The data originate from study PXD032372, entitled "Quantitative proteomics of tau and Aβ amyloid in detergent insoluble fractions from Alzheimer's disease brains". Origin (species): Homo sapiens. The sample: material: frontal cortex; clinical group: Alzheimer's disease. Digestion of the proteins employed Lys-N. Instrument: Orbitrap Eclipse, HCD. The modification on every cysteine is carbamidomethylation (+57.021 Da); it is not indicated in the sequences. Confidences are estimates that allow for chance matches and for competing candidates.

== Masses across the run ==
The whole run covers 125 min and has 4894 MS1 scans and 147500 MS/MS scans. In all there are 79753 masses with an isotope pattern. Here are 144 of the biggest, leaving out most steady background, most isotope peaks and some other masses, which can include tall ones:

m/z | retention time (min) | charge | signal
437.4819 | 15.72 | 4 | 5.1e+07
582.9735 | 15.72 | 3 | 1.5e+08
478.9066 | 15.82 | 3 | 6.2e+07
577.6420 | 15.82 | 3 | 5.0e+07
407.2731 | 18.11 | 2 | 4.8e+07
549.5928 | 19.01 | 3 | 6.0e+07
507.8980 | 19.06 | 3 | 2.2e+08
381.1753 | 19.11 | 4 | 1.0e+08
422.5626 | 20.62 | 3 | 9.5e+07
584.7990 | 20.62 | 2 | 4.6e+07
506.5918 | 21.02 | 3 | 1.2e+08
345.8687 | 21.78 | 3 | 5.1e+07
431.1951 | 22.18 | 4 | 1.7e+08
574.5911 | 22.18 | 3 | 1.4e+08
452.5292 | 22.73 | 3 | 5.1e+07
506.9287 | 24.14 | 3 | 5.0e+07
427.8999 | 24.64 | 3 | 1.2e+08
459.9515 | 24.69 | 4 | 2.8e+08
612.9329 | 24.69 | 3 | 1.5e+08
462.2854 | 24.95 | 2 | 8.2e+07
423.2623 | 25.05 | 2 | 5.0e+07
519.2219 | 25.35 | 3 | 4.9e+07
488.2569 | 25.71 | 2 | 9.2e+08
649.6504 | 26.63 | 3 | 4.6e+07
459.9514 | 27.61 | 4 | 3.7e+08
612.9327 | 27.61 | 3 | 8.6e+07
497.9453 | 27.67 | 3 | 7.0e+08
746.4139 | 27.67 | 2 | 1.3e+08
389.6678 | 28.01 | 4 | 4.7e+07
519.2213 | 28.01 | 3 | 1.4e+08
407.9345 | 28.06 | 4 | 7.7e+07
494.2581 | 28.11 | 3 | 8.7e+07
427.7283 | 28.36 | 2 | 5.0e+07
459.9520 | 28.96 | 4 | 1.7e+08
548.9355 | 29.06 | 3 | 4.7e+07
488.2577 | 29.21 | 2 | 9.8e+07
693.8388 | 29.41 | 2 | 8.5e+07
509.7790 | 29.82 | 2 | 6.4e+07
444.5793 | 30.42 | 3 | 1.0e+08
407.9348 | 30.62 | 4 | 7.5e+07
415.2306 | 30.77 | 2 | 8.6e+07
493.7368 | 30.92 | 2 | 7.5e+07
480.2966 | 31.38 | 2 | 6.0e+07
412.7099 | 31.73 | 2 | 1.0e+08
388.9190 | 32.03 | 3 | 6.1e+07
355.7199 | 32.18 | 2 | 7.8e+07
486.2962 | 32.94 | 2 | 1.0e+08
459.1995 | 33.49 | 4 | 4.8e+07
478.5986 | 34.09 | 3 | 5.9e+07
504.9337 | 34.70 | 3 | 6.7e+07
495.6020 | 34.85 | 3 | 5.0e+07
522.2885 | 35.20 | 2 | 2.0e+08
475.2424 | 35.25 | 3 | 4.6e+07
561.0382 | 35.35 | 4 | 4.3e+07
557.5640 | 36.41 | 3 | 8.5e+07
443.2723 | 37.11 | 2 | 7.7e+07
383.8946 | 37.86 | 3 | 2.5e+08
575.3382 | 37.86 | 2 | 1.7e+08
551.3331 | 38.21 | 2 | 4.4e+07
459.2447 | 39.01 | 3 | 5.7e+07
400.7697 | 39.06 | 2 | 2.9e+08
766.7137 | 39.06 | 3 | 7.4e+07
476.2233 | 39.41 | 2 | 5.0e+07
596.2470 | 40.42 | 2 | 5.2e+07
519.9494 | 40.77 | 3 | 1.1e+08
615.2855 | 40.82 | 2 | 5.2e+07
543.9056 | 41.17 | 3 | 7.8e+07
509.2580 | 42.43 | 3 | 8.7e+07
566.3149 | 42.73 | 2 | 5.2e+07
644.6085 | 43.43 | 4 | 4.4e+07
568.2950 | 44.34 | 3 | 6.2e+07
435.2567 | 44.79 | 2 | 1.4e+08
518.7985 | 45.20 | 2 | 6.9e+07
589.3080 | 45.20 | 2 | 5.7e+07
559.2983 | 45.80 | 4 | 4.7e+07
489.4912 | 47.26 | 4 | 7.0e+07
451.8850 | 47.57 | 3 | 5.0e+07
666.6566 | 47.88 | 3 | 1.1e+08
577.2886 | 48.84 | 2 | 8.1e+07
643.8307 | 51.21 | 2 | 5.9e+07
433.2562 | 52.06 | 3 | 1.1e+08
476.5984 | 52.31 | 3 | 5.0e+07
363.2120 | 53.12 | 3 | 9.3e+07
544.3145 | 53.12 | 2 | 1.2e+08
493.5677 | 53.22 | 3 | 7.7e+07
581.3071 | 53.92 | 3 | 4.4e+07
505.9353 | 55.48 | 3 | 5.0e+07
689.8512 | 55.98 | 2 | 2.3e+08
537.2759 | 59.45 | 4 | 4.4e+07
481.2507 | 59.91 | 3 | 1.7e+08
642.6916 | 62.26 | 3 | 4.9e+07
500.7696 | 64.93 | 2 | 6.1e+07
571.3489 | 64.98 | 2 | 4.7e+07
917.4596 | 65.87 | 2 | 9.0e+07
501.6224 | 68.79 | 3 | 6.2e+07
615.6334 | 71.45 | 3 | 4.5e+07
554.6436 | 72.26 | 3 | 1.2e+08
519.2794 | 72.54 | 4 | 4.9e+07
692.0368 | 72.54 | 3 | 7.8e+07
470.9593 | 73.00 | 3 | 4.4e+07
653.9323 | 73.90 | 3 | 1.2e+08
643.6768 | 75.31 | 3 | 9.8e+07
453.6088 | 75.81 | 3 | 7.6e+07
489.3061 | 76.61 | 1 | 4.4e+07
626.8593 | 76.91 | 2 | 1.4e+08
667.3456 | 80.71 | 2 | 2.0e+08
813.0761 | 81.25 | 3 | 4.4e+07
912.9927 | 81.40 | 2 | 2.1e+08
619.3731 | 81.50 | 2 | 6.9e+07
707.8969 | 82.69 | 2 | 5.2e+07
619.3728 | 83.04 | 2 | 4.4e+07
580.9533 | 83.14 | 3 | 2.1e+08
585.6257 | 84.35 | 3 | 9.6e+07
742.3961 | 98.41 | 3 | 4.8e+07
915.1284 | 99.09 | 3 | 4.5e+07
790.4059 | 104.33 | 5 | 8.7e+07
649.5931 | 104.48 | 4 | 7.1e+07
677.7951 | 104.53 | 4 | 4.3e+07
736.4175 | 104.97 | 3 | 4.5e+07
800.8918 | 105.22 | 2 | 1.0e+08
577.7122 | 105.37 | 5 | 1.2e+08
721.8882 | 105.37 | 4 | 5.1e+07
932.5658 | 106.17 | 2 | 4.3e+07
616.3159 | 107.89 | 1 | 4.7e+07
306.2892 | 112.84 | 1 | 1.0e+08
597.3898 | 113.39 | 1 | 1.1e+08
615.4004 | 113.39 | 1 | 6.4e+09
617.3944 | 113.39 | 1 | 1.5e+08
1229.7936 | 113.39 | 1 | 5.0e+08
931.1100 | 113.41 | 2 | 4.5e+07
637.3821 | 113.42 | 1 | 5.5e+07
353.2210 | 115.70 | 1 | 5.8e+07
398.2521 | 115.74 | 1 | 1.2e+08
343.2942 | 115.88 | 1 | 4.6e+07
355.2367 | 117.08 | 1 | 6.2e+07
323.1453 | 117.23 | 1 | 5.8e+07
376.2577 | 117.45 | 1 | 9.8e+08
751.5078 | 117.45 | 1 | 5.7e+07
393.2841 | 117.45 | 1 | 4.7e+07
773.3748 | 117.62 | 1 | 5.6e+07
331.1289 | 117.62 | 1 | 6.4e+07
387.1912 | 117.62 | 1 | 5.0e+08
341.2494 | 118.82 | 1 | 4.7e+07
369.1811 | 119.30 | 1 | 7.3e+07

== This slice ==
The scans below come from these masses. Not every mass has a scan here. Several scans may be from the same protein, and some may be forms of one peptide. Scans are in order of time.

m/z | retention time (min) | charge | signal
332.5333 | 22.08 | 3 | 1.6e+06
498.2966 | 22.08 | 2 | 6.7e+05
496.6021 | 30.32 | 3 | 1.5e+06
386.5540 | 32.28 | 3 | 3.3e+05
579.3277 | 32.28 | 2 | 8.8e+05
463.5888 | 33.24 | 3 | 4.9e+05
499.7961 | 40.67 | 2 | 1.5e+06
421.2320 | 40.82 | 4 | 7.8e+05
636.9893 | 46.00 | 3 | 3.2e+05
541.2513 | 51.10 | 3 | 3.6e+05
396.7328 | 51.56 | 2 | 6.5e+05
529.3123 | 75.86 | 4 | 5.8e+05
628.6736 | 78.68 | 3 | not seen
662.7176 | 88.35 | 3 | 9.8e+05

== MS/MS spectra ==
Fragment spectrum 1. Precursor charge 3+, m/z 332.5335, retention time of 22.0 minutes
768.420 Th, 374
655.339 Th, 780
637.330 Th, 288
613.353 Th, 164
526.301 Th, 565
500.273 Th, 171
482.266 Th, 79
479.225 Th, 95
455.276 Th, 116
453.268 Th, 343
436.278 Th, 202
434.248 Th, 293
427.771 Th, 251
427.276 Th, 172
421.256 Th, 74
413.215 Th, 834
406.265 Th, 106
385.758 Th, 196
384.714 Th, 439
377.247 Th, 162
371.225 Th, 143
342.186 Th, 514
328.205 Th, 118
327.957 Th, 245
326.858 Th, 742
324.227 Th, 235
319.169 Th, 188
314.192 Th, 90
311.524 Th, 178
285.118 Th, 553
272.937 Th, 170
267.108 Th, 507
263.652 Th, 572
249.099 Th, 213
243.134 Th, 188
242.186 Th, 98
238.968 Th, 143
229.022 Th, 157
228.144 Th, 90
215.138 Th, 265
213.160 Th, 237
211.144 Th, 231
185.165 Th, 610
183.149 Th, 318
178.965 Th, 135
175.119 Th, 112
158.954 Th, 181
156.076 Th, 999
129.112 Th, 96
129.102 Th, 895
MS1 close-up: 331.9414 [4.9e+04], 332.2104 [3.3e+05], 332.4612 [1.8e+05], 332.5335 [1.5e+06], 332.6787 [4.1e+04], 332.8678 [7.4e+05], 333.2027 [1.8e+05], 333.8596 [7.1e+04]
Fragment ions: 156.076 is y1 +H | 285.118 is y2 +E | 413.215 is y3 +K | 526.301 is y4 +L | 263.652 is y4^2 | 655.339 is y5 +E | 768.420 is y6 +L | 384.714 is y6^2 | 434.248 is y7^2 +V | 267.108 is y2-H2O | 637.330 is y5-H2O | 319.169 is y5-H2O^2 | 211.144 is b2-NH3 | 324.227 is b3-NH3 | 453.268 is b4-NH3 | 326.858 is p-NH3^3 | 185.165 is internal VL-CO | 213.160 is internal VL | 215.138 is internal LE-CO | 242.186 is internal LK | 243.134 is internal LE | 371.225 is internal ELK | 500.273 is internal ELKE
Proposed sequence: KVLELKEH (99%)
Protein: Heterogeneous nuclear ribonucleoprotein D-like (HNRNPDL, O14979)

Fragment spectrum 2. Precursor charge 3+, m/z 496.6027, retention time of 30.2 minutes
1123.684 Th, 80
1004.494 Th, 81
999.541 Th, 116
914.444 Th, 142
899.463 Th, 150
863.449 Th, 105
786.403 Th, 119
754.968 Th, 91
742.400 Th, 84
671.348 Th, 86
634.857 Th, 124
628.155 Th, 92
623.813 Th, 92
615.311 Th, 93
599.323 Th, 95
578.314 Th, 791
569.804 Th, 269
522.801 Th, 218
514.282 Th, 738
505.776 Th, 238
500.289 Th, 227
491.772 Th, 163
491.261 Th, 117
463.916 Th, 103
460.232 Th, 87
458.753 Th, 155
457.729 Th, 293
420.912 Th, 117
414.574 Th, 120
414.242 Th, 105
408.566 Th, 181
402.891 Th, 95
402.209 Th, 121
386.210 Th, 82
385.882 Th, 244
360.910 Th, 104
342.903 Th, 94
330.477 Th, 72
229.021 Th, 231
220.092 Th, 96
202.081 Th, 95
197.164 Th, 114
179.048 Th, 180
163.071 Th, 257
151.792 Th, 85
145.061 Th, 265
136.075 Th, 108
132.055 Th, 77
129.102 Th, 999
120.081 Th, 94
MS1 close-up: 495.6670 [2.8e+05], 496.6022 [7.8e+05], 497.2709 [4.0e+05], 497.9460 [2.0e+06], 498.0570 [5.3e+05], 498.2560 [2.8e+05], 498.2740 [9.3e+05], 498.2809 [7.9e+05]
Fragment ions: 163.071 is y2 +SG | 220.092 is y3 +G | 1004.494 is y9 | 623.813 is y11^2 +LE | 514.282 is b8^2 | 578.314 is b9^2 +Q | 634.857 is b10^2 +I | 145.061 is y2-H2O | 202.081 is y3-H2O | 671.348 is y12-H2O^2 | 505.776 is b8-NH3^2 | 569.804 is b9-NH3^2 | 136.075 is immonium Y
Proposed sequence: KLLESRYHQIGSG (99%)
Protein: Heterogeneous nuclear ribonucleoprotein D-like (HNRNPDL, O14979)

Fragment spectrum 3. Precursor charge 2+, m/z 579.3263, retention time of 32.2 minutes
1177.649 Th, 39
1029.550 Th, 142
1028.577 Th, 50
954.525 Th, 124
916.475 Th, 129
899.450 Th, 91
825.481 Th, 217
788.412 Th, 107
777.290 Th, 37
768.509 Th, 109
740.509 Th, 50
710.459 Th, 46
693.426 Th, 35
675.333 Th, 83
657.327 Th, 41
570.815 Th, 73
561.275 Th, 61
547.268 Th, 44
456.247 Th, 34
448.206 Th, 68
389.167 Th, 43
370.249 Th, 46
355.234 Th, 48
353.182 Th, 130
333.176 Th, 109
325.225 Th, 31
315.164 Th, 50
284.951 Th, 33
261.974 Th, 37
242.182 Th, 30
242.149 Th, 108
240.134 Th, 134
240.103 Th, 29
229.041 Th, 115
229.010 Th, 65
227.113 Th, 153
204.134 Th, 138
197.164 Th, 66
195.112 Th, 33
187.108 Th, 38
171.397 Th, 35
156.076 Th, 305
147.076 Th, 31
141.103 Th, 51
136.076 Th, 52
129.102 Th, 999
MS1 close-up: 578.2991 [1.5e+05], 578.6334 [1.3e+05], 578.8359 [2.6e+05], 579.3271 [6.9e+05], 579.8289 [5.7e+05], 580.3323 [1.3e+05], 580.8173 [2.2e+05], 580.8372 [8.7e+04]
Fragment ions: 204.134 is y2 +KG | 333.176 is y3 +E | 448.206 is y4 +D | 547.268 is y5 +V | 675.333 is y6 +Q | 788.412 is y7 +I | 916.475 is y8 +Q | 1029.550 is y9 +L | 242.182 is b2 +KL | 370.249 is b3 +Q | 710.459 is b6 +IQV | 825.481 is b7 +D | 954.525 is b8 +E | 187.108 is y2-NH3 | 315.164 is y3-H2O | 657.327 is y6-H2O | 899.450 is y8-NH3 | 693.426 is b6-NH3 | 570.815 is p-NH3^2 | 355.234 is internal LQI | 456.247 is internal IQVD
Proposed sequence: KLQIQVDEKG (99%)
Protein: Iron-sulfur cluster assembly enzyme ISCU (ISCU, Q9H1K1)

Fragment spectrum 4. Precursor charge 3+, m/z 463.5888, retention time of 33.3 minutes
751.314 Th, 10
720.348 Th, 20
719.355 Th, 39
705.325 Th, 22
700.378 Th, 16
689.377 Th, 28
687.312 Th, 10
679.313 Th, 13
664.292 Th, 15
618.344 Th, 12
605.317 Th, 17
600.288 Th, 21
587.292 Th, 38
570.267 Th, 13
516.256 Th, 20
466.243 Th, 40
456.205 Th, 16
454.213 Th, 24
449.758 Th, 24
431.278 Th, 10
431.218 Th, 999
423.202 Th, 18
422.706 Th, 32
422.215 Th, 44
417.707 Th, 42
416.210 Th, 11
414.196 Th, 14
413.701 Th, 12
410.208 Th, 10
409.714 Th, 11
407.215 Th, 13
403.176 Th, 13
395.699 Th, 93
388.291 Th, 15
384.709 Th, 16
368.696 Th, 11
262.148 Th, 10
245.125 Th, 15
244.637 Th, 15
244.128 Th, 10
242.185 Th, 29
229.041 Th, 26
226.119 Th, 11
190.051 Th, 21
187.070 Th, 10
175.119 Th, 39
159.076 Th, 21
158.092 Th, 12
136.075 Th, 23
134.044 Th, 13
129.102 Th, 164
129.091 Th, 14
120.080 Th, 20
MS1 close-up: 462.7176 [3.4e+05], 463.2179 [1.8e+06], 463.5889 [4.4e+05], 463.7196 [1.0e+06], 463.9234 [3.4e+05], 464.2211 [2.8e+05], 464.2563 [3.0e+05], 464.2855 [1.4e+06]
Fragment ions: 388.291 is y3 +KKL | 618.344 is y5 +DD | 689.377 is y6 +A | 403.176 is b3 +KNC | 516.256 is b4 +L | 587.292 is b5 +A | 700.378 is b6 +L | 242.185 is y2-H2O | 226.119 is b2-NH3 | 570.267 is b5-NH3
Proposed sequence: KNCLALADDKKL (90%)
Protein: Core histone macro-H2A.1 (MACROH2A1, O75367)

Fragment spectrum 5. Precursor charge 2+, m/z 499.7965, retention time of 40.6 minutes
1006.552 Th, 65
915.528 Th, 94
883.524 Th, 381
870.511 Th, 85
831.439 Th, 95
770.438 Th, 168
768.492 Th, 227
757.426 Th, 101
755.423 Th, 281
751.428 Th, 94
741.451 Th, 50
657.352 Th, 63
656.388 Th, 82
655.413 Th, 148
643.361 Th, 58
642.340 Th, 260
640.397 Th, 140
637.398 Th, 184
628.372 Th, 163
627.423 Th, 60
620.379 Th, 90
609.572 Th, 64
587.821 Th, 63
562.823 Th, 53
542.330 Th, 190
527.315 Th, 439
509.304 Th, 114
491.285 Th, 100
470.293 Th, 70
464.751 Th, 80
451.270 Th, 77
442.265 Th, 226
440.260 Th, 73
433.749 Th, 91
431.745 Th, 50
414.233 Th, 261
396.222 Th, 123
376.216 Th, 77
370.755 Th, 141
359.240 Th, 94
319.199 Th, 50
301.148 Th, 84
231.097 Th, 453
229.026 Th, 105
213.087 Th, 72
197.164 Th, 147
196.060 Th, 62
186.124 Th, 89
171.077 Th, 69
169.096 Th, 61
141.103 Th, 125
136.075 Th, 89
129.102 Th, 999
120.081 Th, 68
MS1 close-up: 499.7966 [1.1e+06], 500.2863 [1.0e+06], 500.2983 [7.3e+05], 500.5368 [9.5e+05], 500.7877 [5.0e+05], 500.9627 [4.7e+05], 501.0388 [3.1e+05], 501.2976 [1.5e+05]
Fragment ions: 231.097 is y2 +DP | 414.233 is b4 | 542.330 is b5 +K | 655.413 is b6 +L | 768.492 is b7 +I | 883.524 is b8 +D | 442.265 is b8^2 | 213.087 is y2-H2O | 396.222 is b4-H2O | 637.398 is b6-H2O | 433.749 is b8-NH3^2 | 627.423 is a6 | 491.285 is p-NH3^2 | 301.148 is internal DGK
Proposed sequence: KLDGKLIDP (98%)
Protein: Heterogeneous nuclear ribonucleoprotein D-like (HNRNPDL, O14979)

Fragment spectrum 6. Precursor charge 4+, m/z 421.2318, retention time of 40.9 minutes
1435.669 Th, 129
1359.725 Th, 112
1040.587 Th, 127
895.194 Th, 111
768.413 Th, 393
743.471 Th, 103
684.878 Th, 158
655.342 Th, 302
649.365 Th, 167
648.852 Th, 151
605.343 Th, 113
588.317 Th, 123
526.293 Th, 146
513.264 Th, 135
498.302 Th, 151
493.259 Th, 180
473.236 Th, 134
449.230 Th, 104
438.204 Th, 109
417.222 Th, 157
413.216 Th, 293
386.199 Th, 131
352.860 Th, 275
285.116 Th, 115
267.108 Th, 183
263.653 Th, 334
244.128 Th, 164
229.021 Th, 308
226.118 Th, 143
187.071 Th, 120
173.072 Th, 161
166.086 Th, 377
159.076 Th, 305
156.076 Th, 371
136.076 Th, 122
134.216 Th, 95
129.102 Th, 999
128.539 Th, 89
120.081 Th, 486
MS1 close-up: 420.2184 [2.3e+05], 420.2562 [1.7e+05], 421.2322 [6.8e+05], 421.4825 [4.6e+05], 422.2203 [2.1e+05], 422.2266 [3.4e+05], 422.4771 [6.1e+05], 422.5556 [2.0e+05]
Against scan 1, this peptide measures about 686.32 Da heavier. Recurring here: scan 1's y1, y2, y3, y4, y4^2, y5 and y6.
Fragment ions: 156.076 is y1 +H | 285.116 is y2 +E | 413.216 is y3 +K | 526.293 is y4 +L | 263.653 is y4^2 | 655.342 is y5 +E | 768.413 is y6 +L | 498.302 is y8^2 +KV | 605.343 is y10^2 +VD | 648.852 is y11^2 +S | 244.128 is b2 +KD | 386.199 is b4 +AA | 473.236 is b5 +S | 267.108 is y2-H2O | 226.118 is b2-H2O | 449.230 is b9-NH3^2
Proposed sequence: KDAASVDKVLELKEH (99%)
Protein: Heterogeneous nuclear ribonucleoprotein D-like (HNRNPDL, O14979)

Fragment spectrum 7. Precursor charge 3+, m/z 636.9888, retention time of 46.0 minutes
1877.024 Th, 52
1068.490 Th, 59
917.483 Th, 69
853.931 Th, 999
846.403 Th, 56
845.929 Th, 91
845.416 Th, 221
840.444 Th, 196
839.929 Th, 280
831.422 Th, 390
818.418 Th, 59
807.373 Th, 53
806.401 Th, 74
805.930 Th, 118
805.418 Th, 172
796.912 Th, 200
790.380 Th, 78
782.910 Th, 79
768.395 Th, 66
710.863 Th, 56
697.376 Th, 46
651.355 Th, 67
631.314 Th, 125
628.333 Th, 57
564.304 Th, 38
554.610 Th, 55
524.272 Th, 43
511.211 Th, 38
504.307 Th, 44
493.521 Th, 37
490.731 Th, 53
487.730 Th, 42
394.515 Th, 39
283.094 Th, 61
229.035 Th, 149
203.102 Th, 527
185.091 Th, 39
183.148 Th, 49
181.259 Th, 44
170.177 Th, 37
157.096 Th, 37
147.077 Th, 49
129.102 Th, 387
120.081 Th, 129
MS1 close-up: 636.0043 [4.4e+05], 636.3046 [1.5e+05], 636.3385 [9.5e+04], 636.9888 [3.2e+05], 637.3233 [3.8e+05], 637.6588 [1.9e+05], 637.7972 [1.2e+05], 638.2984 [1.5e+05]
Fragment ions: 203.102 is y2 +PS | 917.483 is b7 | 651.355 is b10^2 +RVE | 768.395 is b12^2 +FS | 796.912 is b13^2 +G | 853.931 is b14^2 +N | 185.091 is y2-H2O | 487.730 is y9-H2O^2 | 845.416 is b14-NH3^2 | 631.314 is p-NH3^3 | 120.081 is immonium F
Proposed sequence: KLERFQDRVEFSGNPS (90%)
Protein: Sodium channel regulatory subunit beta-2 (SCN2B, O60939)

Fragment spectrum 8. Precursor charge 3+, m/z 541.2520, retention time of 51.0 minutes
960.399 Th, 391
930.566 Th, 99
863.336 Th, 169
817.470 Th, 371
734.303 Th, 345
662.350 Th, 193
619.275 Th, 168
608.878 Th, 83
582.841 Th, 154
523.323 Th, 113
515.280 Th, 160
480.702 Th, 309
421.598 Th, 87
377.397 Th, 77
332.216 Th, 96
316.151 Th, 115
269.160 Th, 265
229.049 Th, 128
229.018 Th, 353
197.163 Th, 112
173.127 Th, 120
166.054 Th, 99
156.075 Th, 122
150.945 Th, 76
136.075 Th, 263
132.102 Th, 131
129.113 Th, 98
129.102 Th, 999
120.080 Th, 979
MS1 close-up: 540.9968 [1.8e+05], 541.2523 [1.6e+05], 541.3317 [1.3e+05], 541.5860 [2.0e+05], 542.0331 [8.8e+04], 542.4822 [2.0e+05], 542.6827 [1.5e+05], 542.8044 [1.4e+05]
Fragment ions: 156.075 is y1 +H | 619.275 is y4 +FCR | 734.303 is y5 +D | 863.336 is y6 +E | 960.399 is y7 +P | 480.702 is y7^2 | 515.280 is b5 | 662.350 is b6 +F | 316.151 is internal SLD | 120.080 is immonium F | 129.113 is immonium R
Proposed sequence: KSLDAFPEDFCRH (99%)
Protein: N-terminal kinase-like protein (SCYL1, Q96KG9)

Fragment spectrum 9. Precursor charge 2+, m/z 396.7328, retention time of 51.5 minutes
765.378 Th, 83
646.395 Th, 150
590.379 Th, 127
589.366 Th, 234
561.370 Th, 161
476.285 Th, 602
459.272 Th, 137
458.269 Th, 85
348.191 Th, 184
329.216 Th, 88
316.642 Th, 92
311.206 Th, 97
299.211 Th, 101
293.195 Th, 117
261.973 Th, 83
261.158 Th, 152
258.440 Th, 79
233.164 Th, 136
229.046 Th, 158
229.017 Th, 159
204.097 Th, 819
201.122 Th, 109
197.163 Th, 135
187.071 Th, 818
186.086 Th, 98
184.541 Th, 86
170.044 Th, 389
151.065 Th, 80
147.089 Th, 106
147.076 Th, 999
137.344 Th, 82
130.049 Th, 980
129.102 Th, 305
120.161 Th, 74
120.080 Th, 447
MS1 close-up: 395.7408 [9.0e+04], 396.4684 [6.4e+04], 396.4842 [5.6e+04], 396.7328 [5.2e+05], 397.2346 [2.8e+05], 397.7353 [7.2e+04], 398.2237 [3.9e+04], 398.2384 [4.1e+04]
Fragment ions: 147.076 is y1 +Q | 204.097 is y2 +G | 329.216 is b3 +KSL | 476.285 is b4 +F | 589.366 is b5 +L | 646.395 is b6 +G | 130.049 is y1-NH3 | 186.086 is y2-H2O | 187.071 is y2-NH3 | 311.206 is b3-H2O | 458.269 is b4-H2O | 561.370 is a5 | 201.122 is internal SL | 233.164 is internal LF-CO | 261.158 is internal LF | 348.191 is internal SLF | 120.080 is immonium F
Proposed sequence: KSLFLGQ (85%)
Protein: Core histone macro-H2A.1 (MACROH2A1, O75367)

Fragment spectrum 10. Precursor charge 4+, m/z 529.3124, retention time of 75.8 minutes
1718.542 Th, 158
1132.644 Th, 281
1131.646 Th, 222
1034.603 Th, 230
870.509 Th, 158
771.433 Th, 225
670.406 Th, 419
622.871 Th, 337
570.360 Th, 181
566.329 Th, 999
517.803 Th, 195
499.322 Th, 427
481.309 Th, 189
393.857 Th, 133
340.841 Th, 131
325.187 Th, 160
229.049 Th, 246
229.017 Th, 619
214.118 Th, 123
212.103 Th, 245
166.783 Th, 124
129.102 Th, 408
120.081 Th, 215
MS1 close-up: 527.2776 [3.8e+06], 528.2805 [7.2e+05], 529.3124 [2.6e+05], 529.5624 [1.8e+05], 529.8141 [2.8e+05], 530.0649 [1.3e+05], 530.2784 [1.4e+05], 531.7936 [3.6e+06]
Fragment ions: 670.406 is y6 | 1034.603 is y9 +NIH | 517.803 is y9^2 | 1131.646 is y10 +P | 566.329 is y10^2 | 622.871 is y11^2 +L | 499.322 is b5 | 570.360 is b6 +A | 771.433 is b9 +SGG | 870.509 is b10 +V | 129.102 is y1-H2O | 481.309 is b5-H2O | 212.103 is internal PN | 214.118 is internal GGV | 325.187 is internal LPN | 1132.644 is y10 iso1
Proposed sequence: KGVTIASGGVLPNIHPELLAK (90%)
Protein: Core histone macro-H2A.1 (MACROH2A1, O75367)

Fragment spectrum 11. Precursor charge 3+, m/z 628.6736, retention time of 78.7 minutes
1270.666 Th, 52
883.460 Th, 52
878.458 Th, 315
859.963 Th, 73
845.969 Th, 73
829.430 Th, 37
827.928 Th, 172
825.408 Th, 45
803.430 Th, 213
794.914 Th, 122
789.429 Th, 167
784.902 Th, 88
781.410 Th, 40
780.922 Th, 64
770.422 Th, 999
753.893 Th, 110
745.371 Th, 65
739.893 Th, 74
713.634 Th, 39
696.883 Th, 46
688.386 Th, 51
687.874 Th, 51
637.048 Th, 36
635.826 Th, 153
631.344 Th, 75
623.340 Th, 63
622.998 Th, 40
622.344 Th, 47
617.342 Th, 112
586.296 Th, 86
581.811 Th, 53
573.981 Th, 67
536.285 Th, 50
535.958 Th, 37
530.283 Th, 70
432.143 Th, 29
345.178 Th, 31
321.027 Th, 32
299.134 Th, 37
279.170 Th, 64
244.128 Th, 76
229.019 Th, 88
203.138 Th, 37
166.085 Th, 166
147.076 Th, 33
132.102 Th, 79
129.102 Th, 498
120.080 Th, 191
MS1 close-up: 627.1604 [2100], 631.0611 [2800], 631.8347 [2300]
Fragment ions: 166.085 is y1 +F | 279.170 is y2 +L | 770.422 is y14^2 | 827.928 is y15^2 +D | 878.458 is y16^2 +T | 345.178 is b3 +KTD | 753.893 is b14^2 | 803.430 is b15^2 +V | 859.963 is b16^2 +L | 745.371 is b14-NH3^2 | 794.914 is b15-NH3^2 | 622.998 is p-NH3^3 | 120.080 is immonium F
Proposed sequence: KTDPVTGRSRGFGFVLF (90%)
Protein: Heterogeneous nuclear ribonucleoprotein D-like (HNRNPDL, O14979)

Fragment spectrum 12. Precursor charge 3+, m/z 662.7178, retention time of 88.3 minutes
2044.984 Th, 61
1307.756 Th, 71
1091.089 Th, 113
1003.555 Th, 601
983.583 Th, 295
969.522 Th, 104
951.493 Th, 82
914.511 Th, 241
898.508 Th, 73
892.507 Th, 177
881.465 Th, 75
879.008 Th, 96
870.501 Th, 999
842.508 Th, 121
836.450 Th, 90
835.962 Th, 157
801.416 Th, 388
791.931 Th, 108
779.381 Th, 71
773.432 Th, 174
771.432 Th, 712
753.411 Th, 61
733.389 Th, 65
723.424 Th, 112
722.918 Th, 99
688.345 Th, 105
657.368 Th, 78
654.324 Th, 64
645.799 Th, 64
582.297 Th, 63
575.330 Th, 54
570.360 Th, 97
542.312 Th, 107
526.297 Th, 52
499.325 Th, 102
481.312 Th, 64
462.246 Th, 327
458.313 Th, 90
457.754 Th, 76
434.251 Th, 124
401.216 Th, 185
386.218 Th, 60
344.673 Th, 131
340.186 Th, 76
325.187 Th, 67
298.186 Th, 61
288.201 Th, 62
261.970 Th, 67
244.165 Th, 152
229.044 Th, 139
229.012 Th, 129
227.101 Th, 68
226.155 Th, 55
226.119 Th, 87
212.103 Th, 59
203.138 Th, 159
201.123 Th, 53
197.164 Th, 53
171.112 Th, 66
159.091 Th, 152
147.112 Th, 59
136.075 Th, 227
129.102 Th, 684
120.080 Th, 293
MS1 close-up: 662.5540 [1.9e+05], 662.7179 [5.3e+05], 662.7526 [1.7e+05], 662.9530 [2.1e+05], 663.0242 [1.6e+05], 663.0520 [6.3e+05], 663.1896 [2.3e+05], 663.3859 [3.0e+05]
Against scan 10, this peptide measures about 128.09 Da lighter. Recurring here: scan 10's b5, b6, b9 and b10. Shifted by that mass: that scan's y6 to 542.312 (y5 here), y10 to 1003.555 (y9 here).
Fragment ions: 203.138 is y2 +LA | 542.312 is y5 +PEL | 340.186 is y6^2 +H | 1003.555 is y9 +PNI | 499.325 is b5 | 570.360 is b6 +A | 771.432 is b9 +SGG | 386.218 is b9^2 | 870.501 is b10 +V | 983.583 is b11 +L | 1307.756 is b14 +PNI | 722.918 is b15^2 +H | 835.962 is b17^2 +PE | 892.507 is b18^2 +L | 481.312 is b5-H2O | 753.411 is b9-H2O | 842.508 is a10 | 325.187 is internal LPN | 462.246 is internal PNIH | 723.424 is b15^2 iso1
Proposed sequence: KGVTIASGGVLPNIHPELLA (90%)
Protein: Core histone macro-H2A.1 (MACROH2A1, O75367)

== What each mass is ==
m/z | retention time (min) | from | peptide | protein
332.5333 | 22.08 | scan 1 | KVLELKEH | HNRNPDL
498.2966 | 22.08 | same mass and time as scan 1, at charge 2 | KVLELKEH | HNRNPDL
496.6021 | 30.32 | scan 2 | KLLESRYHQIGSG | HNRNPDL
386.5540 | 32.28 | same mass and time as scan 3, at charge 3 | KLQIQVDEKG | ISCU
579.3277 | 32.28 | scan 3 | KLQIQVDEKG | ISCU
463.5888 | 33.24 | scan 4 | KNCLALADDKKL | MACROH2A1
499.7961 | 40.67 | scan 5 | KLDGKLIDP | HNRNPDL
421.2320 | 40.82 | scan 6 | KDAASVDKVLELKEH | HNRNPDL
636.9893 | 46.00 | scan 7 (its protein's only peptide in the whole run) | KLERFQDRVEFSGNPS | SCN2B (rests on one peptide)
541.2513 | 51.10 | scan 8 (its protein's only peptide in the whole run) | KSLDAFPEDFCRH | SCYL1 (rests on one peptide)
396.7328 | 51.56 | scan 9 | KSLFLGQ | MACROH2A1
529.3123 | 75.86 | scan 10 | KGVTIASGGVLPNIHPELLAK | MACROH2A1
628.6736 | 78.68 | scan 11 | KTDPVTGRSRGFGFVLF | HNRNPDL
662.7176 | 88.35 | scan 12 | KGVTIASGGVLPNIHPELLA | MACROH2A1

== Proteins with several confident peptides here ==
- Scans 1, 2, 5, 6 and 11: 5 peptides of Heterogeneous nuclear ribonucleoprotein D-like (HNRNPDL, O14979). These scans cover residues 180-220 and 289-301 of its 420 residues.
- Scans 4, 9, 10 and 12: 4 peptides of Core histone macro-H2A.1 (MACROH2A1, O75367). These scans cover residues 96-116, 189-195 and 292-303 of its 369 residues.